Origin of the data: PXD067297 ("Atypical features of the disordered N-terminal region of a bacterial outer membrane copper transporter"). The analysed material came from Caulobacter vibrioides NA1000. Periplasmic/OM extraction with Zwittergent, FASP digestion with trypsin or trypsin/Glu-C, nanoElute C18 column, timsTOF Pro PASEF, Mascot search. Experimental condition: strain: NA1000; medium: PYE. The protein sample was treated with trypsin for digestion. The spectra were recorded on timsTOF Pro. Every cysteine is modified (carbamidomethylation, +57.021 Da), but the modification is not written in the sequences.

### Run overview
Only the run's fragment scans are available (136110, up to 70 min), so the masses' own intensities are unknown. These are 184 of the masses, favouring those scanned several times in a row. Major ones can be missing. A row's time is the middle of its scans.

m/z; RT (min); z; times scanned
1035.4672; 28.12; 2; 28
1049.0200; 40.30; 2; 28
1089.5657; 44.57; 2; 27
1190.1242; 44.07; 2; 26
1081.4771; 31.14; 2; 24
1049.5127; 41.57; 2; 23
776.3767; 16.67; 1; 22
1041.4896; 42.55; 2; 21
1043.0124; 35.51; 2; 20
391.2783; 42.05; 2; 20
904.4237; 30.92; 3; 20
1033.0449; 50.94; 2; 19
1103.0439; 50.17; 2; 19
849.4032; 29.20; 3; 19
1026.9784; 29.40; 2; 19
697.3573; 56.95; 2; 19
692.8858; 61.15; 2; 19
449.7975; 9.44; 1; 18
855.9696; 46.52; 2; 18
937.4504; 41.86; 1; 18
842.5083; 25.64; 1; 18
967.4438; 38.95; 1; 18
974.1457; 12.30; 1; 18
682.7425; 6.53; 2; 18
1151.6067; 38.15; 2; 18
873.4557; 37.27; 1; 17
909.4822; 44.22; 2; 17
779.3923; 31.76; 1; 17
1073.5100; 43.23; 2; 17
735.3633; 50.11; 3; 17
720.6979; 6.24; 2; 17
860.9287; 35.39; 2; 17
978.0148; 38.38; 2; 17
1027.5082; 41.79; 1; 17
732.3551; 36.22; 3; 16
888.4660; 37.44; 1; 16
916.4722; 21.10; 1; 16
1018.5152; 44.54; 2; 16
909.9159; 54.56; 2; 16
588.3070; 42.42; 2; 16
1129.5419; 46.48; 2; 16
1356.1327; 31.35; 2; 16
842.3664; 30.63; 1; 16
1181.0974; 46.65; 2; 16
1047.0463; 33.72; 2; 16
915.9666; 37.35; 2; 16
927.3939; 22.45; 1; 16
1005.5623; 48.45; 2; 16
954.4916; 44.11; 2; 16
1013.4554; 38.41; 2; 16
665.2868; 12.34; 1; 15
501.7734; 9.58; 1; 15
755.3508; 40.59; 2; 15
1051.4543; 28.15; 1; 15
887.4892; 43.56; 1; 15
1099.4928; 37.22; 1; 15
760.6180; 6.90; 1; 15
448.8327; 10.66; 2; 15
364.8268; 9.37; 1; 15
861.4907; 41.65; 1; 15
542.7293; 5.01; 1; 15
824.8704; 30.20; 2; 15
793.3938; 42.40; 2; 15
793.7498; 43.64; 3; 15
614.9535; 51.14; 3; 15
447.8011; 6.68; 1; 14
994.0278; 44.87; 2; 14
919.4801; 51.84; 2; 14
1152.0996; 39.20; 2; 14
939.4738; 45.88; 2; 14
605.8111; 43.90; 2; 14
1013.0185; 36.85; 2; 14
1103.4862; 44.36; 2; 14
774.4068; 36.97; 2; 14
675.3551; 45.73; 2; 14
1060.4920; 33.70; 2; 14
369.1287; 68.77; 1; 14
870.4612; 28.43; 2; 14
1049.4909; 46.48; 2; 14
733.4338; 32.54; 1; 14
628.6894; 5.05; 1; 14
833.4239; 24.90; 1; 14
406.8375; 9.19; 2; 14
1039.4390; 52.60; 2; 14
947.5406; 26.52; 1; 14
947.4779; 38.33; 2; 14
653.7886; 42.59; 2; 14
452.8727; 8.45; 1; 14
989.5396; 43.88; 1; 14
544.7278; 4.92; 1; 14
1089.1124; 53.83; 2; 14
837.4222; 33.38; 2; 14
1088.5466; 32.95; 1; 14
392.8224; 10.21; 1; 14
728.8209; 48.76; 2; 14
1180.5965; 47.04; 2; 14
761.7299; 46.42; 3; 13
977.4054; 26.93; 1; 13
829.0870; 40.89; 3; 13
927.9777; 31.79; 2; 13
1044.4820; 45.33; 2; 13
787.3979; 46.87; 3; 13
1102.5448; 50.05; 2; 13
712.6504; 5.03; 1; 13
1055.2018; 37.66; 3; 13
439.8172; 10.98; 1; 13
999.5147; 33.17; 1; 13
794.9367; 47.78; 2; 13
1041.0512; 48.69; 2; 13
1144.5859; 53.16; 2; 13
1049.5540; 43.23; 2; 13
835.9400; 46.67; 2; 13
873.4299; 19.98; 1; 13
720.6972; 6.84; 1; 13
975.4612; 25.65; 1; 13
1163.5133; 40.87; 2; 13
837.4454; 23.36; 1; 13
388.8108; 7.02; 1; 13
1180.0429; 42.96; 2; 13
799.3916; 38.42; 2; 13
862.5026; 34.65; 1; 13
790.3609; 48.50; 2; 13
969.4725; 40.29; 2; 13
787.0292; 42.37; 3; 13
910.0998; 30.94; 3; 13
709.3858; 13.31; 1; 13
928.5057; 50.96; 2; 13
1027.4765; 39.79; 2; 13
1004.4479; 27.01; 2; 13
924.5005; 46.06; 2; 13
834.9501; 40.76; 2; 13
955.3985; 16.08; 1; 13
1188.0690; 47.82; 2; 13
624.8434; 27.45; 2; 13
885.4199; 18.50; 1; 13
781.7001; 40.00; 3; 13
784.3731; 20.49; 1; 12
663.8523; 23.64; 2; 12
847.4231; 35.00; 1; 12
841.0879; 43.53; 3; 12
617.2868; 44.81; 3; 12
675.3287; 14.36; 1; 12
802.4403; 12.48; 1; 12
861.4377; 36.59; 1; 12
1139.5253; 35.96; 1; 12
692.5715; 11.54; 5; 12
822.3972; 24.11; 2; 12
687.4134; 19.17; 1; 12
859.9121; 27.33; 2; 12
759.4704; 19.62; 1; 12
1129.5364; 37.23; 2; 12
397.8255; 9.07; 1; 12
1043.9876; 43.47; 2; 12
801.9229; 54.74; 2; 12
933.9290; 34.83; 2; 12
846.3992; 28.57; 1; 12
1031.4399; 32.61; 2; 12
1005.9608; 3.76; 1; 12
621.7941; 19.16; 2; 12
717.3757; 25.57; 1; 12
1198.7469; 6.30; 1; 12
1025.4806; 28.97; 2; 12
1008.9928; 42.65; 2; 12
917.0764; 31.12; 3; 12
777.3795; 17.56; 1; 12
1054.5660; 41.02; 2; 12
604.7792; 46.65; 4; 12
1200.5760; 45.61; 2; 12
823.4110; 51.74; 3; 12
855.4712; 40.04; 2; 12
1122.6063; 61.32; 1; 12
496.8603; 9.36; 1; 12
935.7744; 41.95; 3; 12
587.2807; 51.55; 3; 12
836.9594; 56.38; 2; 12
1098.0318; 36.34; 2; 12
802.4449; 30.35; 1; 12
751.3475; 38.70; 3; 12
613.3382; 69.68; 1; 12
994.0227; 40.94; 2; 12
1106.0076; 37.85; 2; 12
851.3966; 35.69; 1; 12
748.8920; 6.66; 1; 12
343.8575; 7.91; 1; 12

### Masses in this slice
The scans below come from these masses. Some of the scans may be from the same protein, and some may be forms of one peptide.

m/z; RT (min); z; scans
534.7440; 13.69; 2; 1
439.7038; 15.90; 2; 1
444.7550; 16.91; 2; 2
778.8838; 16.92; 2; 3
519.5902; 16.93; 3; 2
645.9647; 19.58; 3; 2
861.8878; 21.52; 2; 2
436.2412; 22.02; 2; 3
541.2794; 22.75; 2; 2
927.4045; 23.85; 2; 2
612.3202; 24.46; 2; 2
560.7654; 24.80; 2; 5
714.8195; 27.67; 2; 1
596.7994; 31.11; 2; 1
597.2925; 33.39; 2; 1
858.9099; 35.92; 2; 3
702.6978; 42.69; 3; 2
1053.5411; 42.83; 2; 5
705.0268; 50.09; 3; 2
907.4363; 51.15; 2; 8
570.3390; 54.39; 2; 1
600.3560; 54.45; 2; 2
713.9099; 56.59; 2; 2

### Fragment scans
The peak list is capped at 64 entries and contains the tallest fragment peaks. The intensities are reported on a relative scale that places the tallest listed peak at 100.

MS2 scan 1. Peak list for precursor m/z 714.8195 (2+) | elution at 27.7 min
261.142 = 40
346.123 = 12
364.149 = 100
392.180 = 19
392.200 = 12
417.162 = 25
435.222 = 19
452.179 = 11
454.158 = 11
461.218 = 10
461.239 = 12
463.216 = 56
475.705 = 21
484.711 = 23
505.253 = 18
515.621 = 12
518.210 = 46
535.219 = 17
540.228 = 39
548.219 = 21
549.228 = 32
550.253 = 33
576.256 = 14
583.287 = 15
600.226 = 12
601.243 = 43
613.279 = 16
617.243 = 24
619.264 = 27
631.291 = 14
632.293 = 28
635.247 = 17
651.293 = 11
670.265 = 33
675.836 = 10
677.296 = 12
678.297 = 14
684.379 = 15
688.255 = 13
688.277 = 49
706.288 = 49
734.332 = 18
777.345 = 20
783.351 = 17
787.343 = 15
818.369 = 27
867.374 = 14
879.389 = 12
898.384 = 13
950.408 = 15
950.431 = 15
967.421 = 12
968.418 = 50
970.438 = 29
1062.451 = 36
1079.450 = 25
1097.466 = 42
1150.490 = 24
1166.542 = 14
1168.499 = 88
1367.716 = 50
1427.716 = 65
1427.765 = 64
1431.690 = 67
Possible peptides:
1) AEYVSTTDTEALE (prob. 0.99)
From: Tryptophan synthase beta chain (trpB, P12290)
Fragment annotation:
y2 261.142
y4 461.218
y6 677.296
y8 879.389
b3 364.149
b4 463.216
b5 550.253
b6 651.293
b8 867.374
b9 968.418
b10 1097.466
b11 1168.499
b7-H2O 734.332
b9-H2O 950.408
b10-H2O 1079.450
b11-H2O 1150.490
a4 435.222
int DTE 346.123
int EYV 392.180
int DTEA 417.162

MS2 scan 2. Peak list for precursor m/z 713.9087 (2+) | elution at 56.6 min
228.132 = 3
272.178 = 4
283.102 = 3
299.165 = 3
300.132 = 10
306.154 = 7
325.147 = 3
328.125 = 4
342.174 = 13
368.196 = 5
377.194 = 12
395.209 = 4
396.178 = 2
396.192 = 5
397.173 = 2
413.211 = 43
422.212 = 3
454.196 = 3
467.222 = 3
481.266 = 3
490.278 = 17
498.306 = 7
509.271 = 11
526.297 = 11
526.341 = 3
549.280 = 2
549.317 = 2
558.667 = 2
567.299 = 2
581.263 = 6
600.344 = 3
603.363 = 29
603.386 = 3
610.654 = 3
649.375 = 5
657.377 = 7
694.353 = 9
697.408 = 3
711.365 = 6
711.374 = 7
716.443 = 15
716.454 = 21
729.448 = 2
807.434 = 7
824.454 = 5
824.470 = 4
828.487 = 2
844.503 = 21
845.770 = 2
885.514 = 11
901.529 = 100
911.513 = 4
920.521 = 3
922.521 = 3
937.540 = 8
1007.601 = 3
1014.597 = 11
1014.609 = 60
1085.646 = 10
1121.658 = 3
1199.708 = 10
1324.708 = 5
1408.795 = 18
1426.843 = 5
Possible peptides:
1) INNALGQILLAMR (prob. 0.99)
From: Tryptophan synthase beta chain (trpB, P12290)
Fragment annotation:
y2 306.154
y3 377.194
y4 490.278
y5 603.363
y6 716.454
y7 844.503
y8 901.529
y9 1014.609
y10 1085.646
y11 1199.708
y11^2 600.344
y12^2 657.377
b2 228.132
b3 342.174
b4 413.211
b5 526.297
b7 711.374
b8 824.470
b9 937.540
b11 1121.658
b3-NH3 325.147
b4-H2O 395.209
b4-NH3 396.192
b5-NH3 509.271
b7-NH3 694.353
b8-NH3 807.434
b9-NH3 920.521
int NNA 300.132

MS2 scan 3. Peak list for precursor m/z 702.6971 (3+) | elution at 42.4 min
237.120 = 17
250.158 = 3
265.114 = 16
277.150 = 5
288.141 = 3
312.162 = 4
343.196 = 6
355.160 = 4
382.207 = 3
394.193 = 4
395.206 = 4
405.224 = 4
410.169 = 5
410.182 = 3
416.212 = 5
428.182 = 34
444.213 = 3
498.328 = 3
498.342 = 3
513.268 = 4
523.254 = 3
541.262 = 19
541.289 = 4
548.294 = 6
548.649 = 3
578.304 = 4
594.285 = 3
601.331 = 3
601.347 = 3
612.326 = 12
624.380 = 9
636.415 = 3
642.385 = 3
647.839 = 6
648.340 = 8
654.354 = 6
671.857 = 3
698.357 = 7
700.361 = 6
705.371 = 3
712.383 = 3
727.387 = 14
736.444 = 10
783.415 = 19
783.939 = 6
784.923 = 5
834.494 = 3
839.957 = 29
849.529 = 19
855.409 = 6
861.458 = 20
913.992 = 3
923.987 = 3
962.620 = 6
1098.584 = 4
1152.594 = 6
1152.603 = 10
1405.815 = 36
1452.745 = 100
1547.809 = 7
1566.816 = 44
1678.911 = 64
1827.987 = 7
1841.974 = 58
Possible peptides:
1) TYYLIGTAAGPHPYPVMVR (prob. 0.99)
From: Tryptophan synthase beta chain (trpB, P12290)
Fragment annotation:
y3 405.224
y5 601.347
y7 861.458
y9^2 548.294
y10 1152.594
y11^2 612.326
y12^2 647.839
y13^2 698.357
y14 1452.745
y15^2 783.415
y16 1678.911
y16^2 839.957
y17 1841.974
b2 265.114
b3 428.182
b4 541.262
b5 654.354
y15-H2O 1547.809
b3-H2O 410.169
b4-H2O 523.254
a2 237.120
a4 513.268
int IGTA 343.196
y12^2 isotope 648.340

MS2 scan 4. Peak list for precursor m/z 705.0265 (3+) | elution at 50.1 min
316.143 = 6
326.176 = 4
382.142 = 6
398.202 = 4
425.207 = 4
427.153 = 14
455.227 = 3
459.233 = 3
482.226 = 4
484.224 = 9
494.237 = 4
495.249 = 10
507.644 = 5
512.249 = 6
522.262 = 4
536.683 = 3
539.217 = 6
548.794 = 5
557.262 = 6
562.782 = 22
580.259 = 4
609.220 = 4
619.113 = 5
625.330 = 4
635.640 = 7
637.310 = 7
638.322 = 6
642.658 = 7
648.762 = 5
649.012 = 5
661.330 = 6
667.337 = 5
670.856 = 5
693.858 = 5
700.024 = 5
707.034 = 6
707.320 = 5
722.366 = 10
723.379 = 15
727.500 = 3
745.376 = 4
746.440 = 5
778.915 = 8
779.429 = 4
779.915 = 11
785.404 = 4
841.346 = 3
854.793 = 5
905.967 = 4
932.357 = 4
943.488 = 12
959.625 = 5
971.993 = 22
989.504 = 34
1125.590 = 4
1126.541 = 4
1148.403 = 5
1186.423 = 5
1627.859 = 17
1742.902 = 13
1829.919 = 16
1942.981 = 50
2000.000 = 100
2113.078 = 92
Possible peptides:
1) IGGGSNAIGLFHPFLGDEGVR (prob. 0.99)
From: Tryptophan synthase beta chain (trpB, P12290)
Fragment annotation:
y7 745.376
y9 989.504
y9^2 495.249
y11^2 637.310
y12^2 693.858
y13^2 722.366
y14^2 778.915
y15 1627.859
y18^2 943.488
y19 1942.981
y19^2 971.993
y20 2000.000
y20^3 667.337
b7 557.262
y17-H2O^2 905.967
precursor 2113.078

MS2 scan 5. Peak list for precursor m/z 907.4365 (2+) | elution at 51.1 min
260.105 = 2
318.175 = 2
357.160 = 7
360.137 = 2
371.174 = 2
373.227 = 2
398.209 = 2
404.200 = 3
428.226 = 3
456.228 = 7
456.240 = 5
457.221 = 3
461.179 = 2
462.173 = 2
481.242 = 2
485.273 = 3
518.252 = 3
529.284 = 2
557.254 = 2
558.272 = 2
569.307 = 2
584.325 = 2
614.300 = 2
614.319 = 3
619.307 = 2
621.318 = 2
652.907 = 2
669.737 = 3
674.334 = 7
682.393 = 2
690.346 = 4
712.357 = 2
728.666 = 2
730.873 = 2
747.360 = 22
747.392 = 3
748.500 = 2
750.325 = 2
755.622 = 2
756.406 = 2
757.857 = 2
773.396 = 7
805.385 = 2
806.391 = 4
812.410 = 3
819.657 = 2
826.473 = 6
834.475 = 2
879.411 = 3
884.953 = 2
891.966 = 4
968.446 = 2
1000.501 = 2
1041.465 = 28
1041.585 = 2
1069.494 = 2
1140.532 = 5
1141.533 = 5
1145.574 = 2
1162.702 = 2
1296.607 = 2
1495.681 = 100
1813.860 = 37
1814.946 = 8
Possible peptides:
1) FGLPCVVYMGATDVER (prob. 0.99)
From: Tryptophan synthase beta chain (trpB, P12290)
Fragment annotation:
y4 518.252
y5 619.307
y6 690.346
y7 747.360
y9 1041.465
y10 1140.532
y14^2 805.385
b3 318.175
b6 674.334
b7 773.396
b12 1296.607
b5-H2O 557.254
precursor 1813.860
int MGA 260.105
int PCV 357.160
int LPC 371.174
int PCVV 456.228
int PCVVYM 750.325
y10 isotope 1141.533

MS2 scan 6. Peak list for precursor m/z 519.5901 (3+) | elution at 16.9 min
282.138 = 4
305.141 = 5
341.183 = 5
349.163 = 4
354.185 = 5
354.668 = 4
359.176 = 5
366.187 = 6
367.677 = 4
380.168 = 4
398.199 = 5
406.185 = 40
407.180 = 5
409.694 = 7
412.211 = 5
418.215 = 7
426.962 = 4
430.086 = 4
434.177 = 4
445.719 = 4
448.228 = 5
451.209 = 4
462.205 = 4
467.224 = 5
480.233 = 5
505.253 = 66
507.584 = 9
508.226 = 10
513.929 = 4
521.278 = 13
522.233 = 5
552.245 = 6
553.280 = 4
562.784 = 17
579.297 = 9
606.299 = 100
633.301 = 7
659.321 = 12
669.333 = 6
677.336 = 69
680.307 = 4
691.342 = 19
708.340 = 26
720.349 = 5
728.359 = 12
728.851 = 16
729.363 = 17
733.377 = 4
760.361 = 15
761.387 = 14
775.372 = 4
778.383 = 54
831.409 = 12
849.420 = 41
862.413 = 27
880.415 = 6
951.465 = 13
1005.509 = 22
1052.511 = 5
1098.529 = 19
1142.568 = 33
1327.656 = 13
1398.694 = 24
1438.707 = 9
Possible peptides:
1) TGAGQHGVATATVCAR (prob. 0.99)
From: Tryptophan synthase beta chain (trpB, P12290)
Fragment annotation:
y3 406.185
y4 505.253
y5 606.299
y6 677.336
y7 778.383
y8 849.420
y10 1005.509
y11 1142.568
y13 1327.656
y14 1398.694
y15^2 728.359
b6 552.245
b7^2 305.141
b8 708.340
b8^2 354.668
b10 880.415
b11 951.465
b12 1052.511
y6-H2O 659.321
y7-H2O 760.361
y8-H2O 831.409
y11-H2O^2 562.784
y14-NH3^2 691.342
b10-H2O 862.413
b11-H2O^2 467.224
int GQHG 380.168

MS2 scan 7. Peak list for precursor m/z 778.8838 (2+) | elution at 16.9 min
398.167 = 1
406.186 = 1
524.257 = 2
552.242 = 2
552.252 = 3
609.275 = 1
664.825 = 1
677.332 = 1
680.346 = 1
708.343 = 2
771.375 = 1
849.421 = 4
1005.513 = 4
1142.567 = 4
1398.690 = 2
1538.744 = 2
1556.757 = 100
The same neutral mass as scan 6, at another charge and at about the same time. Recurring here: that scan's b6, b8, y3, y6, y8, y10, y11 and y14.
Possible peptides:
1) TGAGQHGVATATVCAR (prob. 0.90)
From: Tryptophan synthase beta chain (trpB, P12290)
Fragment annotation:
y3 406.186
y6 677.332
y8 849.421
y10 1005.513
y11 1142.567
y14 1398.690
b6 552.252
b7 609.275
b8 708.343
b5-NH3 398.167
a6 524.257
a8 680.346
precursor 1556.757

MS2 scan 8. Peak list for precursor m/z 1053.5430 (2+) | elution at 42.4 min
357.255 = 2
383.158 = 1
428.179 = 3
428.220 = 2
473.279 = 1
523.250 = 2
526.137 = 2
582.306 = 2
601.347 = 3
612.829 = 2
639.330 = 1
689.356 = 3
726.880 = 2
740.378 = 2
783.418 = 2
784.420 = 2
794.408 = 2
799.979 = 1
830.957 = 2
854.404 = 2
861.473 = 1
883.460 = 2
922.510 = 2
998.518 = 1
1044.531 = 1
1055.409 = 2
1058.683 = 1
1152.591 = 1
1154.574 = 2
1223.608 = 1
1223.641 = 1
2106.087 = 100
Same neutral mass as scan 3, in a different charge state and at about the same time. Shared peaks include that scan's b3, y5, y7, y10 and y15^2.
Possible peptides:
1) TYYLIGTAAGPHPYPVMVR (prob. 0.90)
From: Tryptophan synthase beta chain (trpB, P12290)
Fragment annotation:
y5 601.347
y7 861.473
y8 998.518
y10 1152.591
y11 1223.641
y14^2 726.880
y15^2 783.418
b3 428.179
b8 883.460
y12-NH3^2 639.330
y13-H2O^2 689.356
y16-H2O^2 830.957
b4-H2O 523.250
b7-H2O 794.408
precursor-H2O^2 1044.531
precursor 2106.087

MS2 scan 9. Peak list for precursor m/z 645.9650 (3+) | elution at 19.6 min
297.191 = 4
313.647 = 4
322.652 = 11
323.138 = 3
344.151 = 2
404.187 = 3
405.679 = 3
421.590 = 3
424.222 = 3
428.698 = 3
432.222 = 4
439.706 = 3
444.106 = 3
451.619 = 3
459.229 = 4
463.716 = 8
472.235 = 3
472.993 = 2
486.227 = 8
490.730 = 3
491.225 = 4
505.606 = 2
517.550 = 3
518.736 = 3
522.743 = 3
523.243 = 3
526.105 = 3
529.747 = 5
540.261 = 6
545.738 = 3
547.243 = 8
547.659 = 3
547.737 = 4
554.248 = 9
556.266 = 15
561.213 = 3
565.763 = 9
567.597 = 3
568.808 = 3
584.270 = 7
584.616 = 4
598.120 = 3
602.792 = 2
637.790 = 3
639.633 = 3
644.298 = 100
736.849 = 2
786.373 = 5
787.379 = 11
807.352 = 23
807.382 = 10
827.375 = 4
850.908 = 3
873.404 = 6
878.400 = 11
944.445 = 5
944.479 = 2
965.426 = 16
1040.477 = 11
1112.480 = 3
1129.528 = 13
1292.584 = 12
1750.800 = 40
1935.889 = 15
Possible peptides:
1) NAPAKPNDYSAYPDAEGR (prob. 0.90)
From: Tryptophan synthase beta chain (trpB, P12290)
Fragment annotation:
y4 432.222
y5 547.243
y6 644.298
y6^2 322.652
y7 807.352
y7^2 404.187
y8 878.400
y8^2 439.706
y9 965.426
y15^2 827.375
y16 1750.800
y16^3 584.270
b9^2 486.227
b10^2 529.747
b11 1129.528
b12 1292.584
y3-NH3 344.151
y6-H2O^2 313.647
b10-H2O 1040.477
b11-NH3 1112.480
b11-H2O^2 556.266
b12-H2O^2 637.790
precursor 1935.889
int PAK 297.191

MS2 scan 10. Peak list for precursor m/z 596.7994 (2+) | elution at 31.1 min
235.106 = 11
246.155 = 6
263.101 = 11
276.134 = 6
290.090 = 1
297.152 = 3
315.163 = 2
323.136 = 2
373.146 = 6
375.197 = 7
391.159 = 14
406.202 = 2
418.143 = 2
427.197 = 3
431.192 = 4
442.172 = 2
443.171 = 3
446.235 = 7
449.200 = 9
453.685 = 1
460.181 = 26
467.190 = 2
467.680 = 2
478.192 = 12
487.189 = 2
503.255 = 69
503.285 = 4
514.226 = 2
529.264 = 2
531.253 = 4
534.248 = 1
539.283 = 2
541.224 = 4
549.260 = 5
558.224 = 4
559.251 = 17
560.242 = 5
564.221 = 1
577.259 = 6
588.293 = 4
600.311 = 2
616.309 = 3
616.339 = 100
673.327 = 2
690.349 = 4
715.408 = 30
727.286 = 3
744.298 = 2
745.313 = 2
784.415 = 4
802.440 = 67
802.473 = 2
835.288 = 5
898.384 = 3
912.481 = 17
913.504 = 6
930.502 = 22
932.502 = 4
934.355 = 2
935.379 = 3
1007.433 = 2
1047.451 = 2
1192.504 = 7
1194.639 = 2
Possible peptides:
1) DFQSVIGAEAR (prob. 0.99)
From: Tryptophan synthase beta chain (trpB, P12290)
Fragment annotation:
y2 246.155
y3 375.197
y4 446.235
y5 503.255
y6 616.339
y7 715.408
y8 802.440
y9 930.502
y10^2 539.283
b2 263.101
b3 391.159
b4 478.192
b5 577.259
b6 690.349
y9-H2O 912.481
b3-H2O 373.146
b4-H2O 460.181
b5-H2O 559.251
a2 235.106
precursor-NH3^2 588.293
int FQ 276.134
int QSV-H2O 297.152
int QSV 315.163

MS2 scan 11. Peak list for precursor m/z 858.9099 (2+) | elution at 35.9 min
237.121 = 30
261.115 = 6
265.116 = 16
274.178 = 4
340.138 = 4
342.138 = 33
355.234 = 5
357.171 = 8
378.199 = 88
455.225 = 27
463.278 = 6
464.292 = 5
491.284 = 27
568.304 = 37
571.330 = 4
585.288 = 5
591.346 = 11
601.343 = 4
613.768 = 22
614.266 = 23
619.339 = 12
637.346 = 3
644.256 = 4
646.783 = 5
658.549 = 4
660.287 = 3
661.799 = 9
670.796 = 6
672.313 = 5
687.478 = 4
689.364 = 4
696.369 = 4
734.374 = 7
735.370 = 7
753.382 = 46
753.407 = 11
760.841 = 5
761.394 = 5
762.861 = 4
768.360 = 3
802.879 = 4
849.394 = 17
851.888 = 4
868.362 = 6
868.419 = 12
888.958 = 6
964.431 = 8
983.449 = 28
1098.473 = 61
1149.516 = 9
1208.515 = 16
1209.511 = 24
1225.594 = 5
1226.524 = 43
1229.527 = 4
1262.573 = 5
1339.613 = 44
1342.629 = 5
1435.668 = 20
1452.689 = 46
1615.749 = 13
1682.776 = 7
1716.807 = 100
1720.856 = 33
Possible peptides:
1) TYLLQDDDGQIIDAH (prob. 0.99)
From: Tryptophan synthase beta chain (trpB, P12290)
Fragment annotation:
y3 342.138
y4 455.225
y5 568.304
y6 696.369
y7 753.382
y8 868.419
y9 983.449
y10 1098.473
y11 1226.524
y11^2 613.768
y12 1339.613
y13 1452.689
y14 1615.749
b2 265.116
b3 378.199
b4 491.284
b5 619.339
b6 734.374
b7 849.394
b8 964.431
b10 1149.516
b11 1262.573
y7-H2O 735.370
y11-H2O 1208.515
y11-NH3 1209.511
y12-NH3^2 661.799
y13-NH3 1435.668
b5-H2O 601.343
a2 237.121
a5 591.346
precursor 1716.807
int LLQ 355.234
y11^2 isotope 614.266

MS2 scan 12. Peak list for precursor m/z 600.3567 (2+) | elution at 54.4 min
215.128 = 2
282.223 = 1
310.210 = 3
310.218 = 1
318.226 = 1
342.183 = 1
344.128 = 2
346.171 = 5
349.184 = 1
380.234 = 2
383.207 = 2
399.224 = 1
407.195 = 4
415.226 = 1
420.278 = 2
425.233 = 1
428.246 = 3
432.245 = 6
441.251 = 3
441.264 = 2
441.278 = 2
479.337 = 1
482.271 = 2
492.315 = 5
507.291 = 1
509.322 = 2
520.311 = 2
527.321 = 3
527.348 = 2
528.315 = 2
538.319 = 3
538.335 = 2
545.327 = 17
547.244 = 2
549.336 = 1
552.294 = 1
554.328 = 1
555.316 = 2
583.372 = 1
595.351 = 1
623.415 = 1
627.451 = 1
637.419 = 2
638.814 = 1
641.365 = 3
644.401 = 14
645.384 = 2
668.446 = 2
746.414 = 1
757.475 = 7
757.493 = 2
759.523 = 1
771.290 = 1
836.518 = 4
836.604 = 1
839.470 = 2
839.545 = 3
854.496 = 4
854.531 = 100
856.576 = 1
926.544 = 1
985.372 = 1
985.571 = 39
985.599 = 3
Possible peptides:
1) TLMPLVLDLGK (prob. 0.99)
From: Tryptophan synthase beta chain (trpB, P12290)
Fragment annotation:
y4 432.245
y5 545.327
y6 644.401
y7 757.475
y8 854.531
y9 985.571
y5-H2O 527.321
y8-H2O 836.518
int PLV 310.210
int LMP 342.183
int LDLG 399.224
int MPLV 441.251
int PLVLD 538.319

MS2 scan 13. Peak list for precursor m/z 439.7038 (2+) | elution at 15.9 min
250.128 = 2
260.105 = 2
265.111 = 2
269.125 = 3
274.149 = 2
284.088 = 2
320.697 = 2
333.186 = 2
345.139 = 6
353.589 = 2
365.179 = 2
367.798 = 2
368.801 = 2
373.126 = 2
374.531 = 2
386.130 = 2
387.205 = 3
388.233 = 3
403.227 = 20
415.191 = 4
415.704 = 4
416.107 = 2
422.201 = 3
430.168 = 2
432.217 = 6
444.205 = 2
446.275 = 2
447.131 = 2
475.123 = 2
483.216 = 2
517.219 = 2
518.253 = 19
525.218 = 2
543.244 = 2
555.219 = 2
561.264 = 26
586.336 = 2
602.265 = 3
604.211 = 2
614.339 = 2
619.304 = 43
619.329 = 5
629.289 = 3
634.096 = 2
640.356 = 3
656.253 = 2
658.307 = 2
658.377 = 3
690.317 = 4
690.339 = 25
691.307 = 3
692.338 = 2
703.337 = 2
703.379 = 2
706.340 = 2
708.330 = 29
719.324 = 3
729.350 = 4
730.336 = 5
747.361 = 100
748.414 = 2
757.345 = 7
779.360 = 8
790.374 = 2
Relative to scan 5, this peptide measures about 935.47 Da lighter. Shared peaks include scan 5's y4, y5, y6 and y7.
Possible peptides:
1) MGATDVER (prob. 0.99)
From: Tryptophan synthase beta chain (trpB, P12290)
Fragment annotation:
y3 403.227
y4 518.253
y5 619.304
y6 690.339
y7 747.361
b3 260.105
y7-H2O 729.350
y7-NH3 730.336
y7-H2O^2 365.179
int GATD 345.139

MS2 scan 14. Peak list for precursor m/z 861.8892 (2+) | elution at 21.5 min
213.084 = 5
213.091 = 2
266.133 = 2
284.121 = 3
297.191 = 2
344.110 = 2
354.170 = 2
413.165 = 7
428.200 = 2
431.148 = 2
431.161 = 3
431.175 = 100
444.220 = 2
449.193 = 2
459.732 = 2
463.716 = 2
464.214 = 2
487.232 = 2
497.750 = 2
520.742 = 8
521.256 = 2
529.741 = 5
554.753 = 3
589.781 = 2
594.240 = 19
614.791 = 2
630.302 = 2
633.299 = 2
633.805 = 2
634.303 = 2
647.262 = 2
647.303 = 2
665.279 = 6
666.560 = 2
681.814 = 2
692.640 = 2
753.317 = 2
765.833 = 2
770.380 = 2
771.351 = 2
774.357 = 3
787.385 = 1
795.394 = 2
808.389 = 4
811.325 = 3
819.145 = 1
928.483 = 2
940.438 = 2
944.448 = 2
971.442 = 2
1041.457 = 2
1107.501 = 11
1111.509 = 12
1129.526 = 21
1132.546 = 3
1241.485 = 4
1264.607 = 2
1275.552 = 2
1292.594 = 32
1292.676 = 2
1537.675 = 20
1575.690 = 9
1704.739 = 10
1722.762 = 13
Relative to scan 9, the neutral mass is about 213.11 Da lighter. The peaks in common include that scan's b10^2, b11 and b12. Moved by the same mass: that scan's y7 to 594.240 (y5 here), y8 to 665.279 (y6 here), y16 to 1537.675 (y14 here).
Possible peptides:
1) NAPAKPNDYSAYPDAE (prob. 0.99)
From: Tryptophan synthase beta chain (trpB, P12290)
Fragment annotation:
y4 431.175
y5 594.240
y6 665.279
y11 1241.485
y14 1537.675
b4 354.170
b8 808.389
b9 971.442
b10^2 529.741
b11 1129.526
b12 1292.594
b15 1575.690
y4-H2O 413.165
y6-H2O 647.262
b10-NH3 1041.457
b10-H2O^2 520.742
b11-H2O 1111.509
b12-NH3 1275.552
precursor 1722.762
int PD 213.084
int PDA 284.121
int PAK 297.191

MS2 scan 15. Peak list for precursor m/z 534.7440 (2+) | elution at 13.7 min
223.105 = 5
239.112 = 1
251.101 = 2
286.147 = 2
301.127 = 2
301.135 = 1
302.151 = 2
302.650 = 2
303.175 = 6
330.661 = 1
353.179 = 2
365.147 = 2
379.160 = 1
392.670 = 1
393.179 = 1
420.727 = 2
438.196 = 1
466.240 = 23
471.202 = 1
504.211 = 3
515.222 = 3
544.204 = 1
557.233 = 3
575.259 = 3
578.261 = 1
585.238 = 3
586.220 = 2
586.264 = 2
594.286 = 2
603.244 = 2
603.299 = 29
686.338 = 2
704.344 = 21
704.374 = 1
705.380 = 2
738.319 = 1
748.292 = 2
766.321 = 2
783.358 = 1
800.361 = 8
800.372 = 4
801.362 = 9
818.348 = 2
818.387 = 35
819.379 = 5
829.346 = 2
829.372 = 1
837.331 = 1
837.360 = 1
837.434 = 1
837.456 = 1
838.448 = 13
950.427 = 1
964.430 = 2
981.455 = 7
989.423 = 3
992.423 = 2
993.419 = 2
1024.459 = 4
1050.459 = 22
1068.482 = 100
Possible peptides:
1) SYNTHYAGR (prob. 0.99)
From: Tryptophan synthase beta chain (trpB, P12290)
Fragment annotation:
y3 303.175
y4 466.240
y5 603.299
y5^2 302.151
y6 704.344
y7 818.387
y8 981.455
b2 251.101
b3 365.147
b5 603.244
b6 766.321
b7 837.360
y3-NH3 286.147
y5-NH3 586.264
y6-H2O 686.338
y7-H2O 800.372
y7-NH3 801.362
y8-NH3 964.430
b5-H2O 585.238
b5-NH3 586.220
b6-H2O 748.292
a2 223.105
a5 575.259
a6 738.319
precursor 1068.482
int TH 239.112
int HY 301.127
int YNT 379.160

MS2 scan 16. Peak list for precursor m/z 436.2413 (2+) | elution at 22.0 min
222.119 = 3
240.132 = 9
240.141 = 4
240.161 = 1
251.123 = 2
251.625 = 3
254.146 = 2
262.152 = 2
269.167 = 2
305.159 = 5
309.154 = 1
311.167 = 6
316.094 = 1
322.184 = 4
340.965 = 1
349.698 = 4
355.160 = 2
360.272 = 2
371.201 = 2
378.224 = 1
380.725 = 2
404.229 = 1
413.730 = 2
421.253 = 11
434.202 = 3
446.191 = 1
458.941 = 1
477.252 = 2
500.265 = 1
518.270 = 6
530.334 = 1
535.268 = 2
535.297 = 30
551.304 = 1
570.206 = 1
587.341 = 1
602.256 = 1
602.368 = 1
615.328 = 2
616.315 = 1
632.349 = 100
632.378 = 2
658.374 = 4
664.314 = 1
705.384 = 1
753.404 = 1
Possible peptides:
1) (pyro)-QKPNVFR (prob. 0.99)
From: Tryptophan synthase beta chain (trpB, P12290)
Fragment annotation:
y2 322.184
y3 421.253
y4 535.297
y5 632.349
y6^2 380.725
b2 240.132
y2-NH3 305.159
y3-NH3 404.229
y4-NH3 518.270
y5-NH3 615.328
b2-H2O 222.119
b4-NH3 434.202
int PNV 311.167

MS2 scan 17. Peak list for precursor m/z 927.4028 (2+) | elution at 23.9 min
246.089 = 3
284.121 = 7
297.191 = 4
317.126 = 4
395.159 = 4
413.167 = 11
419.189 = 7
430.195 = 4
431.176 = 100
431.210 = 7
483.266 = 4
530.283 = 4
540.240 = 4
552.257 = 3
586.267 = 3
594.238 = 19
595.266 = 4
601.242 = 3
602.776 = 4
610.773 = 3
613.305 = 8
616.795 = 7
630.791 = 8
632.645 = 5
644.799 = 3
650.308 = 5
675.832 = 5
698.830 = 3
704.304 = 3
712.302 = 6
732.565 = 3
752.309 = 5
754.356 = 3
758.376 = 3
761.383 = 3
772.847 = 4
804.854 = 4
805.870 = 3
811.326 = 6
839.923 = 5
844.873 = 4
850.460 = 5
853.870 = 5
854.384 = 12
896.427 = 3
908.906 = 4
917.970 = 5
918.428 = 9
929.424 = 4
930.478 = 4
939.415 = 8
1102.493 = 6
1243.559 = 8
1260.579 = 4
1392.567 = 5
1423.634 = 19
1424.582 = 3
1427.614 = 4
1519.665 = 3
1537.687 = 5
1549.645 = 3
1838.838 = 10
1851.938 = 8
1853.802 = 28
Compared with scan 14, the neutral mass is about 131.03 Da heavier. Shared peaks include that scan's y4, y5 and y14. Shifted by that mass, divided by the ion's charge: scan 14's b9 to 1102.493 (b10 here), b10^2 to 595.266 (b11^2 here), b11 to 1260.579 (b12 here), b12 to 1423.634 (b13 here).
Possible peptides:
1) MNAPAKPNDYSAYPDAE (prob. 0.99)
From: Tryptophan synthase beta chain (trpB, P12290)
Fragment annotation:
y4 431.176
y5 594.238
y7 752.309
y14 1537.687
y15^2 804.854
b2 246.089
b3 317.126
b6 613.305
b10 1102.493
b11^2 595.266
b12 1260.579
b12^2 630.791
b13 1423.634
b16^2 853.870
y4-H2O 413.167
y13-NH3^2 712.302
y14-H2O 1519.665
b11-H2O^2 586.267
b12-NH3 1243.559
b16-H2O^2 844.873
precursor 1853.802
int PDA 284.121
int PAK 297.191
int SAYP 419.189

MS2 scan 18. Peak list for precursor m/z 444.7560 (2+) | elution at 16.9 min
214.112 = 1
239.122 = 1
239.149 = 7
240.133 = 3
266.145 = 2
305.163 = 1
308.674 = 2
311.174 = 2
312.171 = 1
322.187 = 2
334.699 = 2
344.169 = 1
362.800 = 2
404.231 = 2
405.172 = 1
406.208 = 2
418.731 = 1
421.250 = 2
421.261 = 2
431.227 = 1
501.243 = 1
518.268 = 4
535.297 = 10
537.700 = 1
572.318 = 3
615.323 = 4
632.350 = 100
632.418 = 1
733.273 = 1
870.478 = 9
Relative to scan 16, this peptide measures about 17.03 Da heavier. Recurring here: scan 16's y2, y3, y4 and y5.
Possible peptides:
1) QKPNVFR (prob. 0.99)
From: Tryptophan synthase beta chain (trpB, P12290)
Fragment annotation:
y2 322.187
y3 421.261
y4 535.297
y5 632.350
y2-NH3 305.163
y3-NH3 404.231
y4-NH3 518.268
y5-NH3 615.323
b2-H2O 239.149
b2-NH3 240.133
int PNV 311.174

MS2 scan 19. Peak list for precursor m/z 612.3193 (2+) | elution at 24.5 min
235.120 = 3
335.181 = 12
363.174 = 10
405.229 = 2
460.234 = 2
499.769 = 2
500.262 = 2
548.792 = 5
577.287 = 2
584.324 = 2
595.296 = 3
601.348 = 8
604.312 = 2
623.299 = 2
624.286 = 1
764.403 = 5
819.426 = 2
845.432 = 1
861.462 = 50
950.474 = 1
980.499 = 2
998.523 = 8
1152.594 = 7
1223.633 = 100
Relative to scan 3, the neutral mass is about 882.45 Da lighter. The peaks in common include scan 3's y3, y5, y7 and y10.
Possible peptides:
1) AGPHPYPVMVR (prob. 0.99)
From: Tryptophan synthase beta chain (trpB, P12290)
Fragment annotation:
y3 405.229
y5 601.348
y6 764.403
y7 861.462
y8 998.523
y8^2 499.769
y10 1152.594
b4 363.174
b5 460.234
b6 623.299
b8 819.426
b9 950.474
y5-NH3 584.324
a4 335.181
a6 595.296
precursor 1223.633
int PH 235.120

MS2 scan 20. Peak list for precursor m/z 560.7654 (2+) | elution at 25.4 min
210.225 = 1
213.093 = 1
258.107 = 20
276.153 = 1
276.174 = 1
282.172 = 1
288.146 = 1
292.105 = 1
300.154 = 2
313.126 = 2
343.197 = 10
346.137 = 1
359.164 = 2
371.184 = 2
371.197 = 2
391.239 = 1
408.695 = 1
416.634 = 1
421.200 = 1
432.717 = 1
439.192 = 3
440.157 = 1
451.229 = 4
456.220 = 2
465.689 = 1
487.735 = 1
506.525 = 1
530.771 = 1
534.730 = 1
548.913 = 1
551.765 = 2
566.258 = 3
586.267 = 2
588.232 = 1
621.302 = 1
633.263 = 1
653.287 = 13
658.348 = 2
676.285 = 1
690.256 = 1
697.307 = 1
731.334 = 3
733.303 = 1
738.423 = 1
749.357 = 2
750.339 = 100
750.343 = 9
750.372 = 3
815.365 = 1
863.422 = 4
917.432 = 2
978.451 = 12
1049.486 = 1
Possible peptides:
1) EQILEM(ox)EGR (prob. 0.80)
From: Tryptophan synthase beta chain (trpB, P12290), if the peptide is right
Fragment annotation:
y6 750.343
y7 863.422
b2 258.107
b3 371.197
y8-NH3^2 487.735
a3 343.197
precursor-H2O^2 551.765

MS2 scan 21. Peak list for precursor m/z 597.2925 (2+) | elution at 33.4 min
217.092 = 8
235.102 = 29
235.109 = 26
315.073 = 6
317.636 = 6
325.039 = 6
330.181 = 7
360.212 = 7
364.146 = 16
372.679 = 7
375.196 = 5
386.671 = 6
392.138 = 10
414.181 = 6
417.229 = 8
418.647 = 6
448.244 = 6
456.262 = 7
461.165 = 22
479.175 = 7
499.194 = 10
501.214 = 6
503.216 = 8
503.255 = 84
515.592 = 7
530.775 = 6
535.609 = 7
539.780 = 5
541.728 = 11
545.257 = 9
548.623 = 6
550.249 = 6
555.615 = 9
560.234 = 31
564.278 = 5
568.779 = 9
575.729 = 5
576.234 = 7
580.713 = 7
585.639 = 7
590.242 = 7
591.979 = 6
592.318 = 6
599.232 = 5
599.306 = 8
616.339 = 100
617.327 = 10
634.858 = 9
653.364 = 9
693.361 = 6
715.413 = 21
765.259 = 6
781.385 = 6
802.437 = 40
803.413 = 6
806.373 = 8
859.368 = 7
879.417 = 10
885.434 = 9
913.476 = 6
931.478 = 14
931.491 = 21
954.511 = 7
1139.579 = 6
Relative to scan 10, this peptide measures about 0.99 Da heavier. Shared peaks include scan 10's y3, y5, y6, y7 and y8. Shifted by that mass, divided by the ion's charge: that scan's b3 to 392.138, b4 to 479.175, y9 to 931.491, y10^2 to 539.780.
Possible peptides:
1) DFQ(deam)SVIGAEAR (prob. 0.99)
From: Tryptophan synthase beta chain (trpB, P12290)
Fragment annotation:
y3 375.196
y5 503.255
y6 616.339
y7 715.413
y8 802.437
y9 931.491
y10^2 539.780
b3 392.138
b4 479.175
y6-NH3 599.306
y9-H2O 913.476
y10-H2O^2 530.775
b4-H2O 461.165
b5-H2O 560.234
a2 235.109
a3 364.146

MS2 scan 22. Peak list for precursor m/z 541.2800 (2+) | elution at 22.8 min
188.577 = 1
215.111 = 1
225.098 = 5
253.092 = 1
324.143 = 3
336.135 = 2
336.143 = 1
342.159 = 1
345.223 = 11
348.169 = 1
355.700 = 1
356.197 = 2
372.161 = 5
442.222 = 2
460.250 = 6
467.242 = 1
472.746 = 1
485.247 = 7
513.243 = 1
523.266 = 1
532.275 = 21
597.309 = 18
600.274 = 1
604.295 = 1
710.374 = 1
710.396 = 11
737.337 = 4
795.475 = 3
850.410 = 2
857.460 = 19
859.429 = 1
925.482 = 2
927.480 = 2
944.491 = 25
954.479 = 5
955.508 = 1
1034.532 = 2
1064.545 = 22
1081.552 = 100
Possible peptides:
1) HSFLHDIGR (prob. 0.99)
From: Tryptophan synthase beta chain (trpB, P12290)
Fragment annotation:
y3 345.223
y4 460.250
y5 597.309
y6 710.396
y6^2 355.700
y7 857.460
y8 944.491
y8^2 472.746
b2 225.098
b3 372.161
b4 485.247
b6 737.337
b7 850.410
y2-NH3 215.111
b4-H2O 467.242
b5-H2O 604.295
precursor-H2O^2 532.275
precursor 1081.552
int HD 253.092
int FLHD 513.243

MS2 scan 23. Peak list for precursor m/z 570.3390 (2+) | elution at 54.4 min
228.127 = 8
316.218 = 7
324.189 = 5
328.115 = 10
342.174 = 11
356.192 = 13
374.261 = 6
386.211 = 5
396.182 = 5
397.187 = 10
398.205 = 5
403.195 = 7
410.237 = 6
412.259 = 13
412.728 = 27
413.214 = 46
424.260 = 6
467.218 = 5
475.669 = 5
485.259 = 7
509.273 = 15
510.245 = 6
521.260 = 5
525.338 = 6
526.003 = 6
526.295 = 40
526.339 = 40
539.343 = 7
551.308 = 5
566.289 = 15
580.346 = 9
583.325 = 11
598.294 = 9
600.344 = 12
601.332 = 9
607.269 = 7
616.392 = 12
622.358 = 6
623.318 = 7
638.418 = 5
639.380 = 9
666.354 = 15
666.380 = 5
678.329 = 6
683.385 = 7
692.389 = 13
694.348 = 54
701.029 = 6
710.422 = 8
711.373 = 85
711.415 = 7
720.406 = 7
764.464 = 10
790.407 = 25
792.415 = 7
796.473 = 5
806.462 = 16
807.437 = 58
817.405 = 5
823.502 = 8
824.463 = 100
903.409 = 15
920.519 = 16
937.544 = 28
Compared with scan 2, the neutral mass is about 287.14 Da lighter. Recurring here: that scan's b3, b4, b5, b7, b8 and b9. Shifted by that mass: scan 2's y5 to 316.218 (y3 here).
Possible peptides:
1) INNALGQILLA (prob. 0.98)
From: Tryptophan synthase beta chain (trpB, P12290)
Fragment annotation:
y3 316.218
b3 342.174
b4 413.214
b5 526.295
b6 583.325
b7 711.373
b8 824.463
b9 937.544
b4-NH3 396.182
b5-NH3 509.273
b6-NH3 566.289
b7-NH3 694.348
b8-H2O 806.462
b8-NH3 807.437
b9-NH3 920.519
a7 683.385
int NALG 356.192

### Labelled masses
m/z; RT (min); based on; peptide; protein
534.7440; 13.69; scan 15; SYNTHYAGR; trpB
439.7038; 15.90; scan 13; MGATDVER; trpB
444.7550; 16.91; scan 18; QKPNVFR; trpB
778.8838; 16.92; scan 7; TGAGQHGVATATVCAR; trpB
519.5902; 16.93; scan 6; TGAGQHGVATATVCAR; trpB
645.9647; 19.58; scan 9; NAPAKPNDYSAYPDAEGR; trpB
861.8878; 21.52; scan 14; NAPAKPNDYSAYPDAE; trpB
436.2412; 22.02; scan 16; (pyro)-QKPNVFR; trpB
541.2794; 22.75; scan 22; HSFLHDIGR; trpB
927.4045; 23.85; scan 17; MNAPAKPNDYSAYPDAE; trpB
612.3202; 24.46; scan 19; AGPHPYPVMVR; trpB
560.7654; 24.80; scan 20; EQILEM(ox)EGR (uncertain); trpB, if the peptide is right
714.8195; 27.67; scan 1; AEYVSTTDTEALE; trpB
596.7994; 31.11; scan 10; DFQSVIGAEAR; trpB
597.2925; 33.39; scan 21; DFQ(deam)SVIGAEAR; trpB
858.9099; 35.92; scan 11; TYLLQDDDGQIIDAH; trpB
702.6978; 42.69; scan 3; TYYLIGTAAGPHPYPVMVR; trpB
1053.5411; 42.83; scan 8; TYYLIGTAAGPHPYPVMVR; trpB
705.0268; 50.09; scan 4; IGGGSNAIGLFHPFLGDEGVR; trpB
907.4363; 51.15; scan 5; FGLPCVVYMGATDVER; trpB
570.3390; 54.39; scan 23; INNALGQILLA; trpB
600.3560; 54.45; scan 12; TLMPLVLDLGK; trpB
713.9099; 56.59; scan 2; INNALGQILLAMR; trpB

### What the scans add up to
- Scans 1, 2, 3, 4, 5, 6, 7, 8, 9, 10, 11, 12, 13, 14, 15, 16, 17, 18, 19, 21, 22 and 23: 18 peptides of Tryptophan synthase beta chain (trpB, P12290). These scans cover residues 1-19, 31-41, 58-66, 100-112, 122-160, 196-225, 243-263, 296-310 and 325-346 of its 406 residues. Scan 20 may belong here too.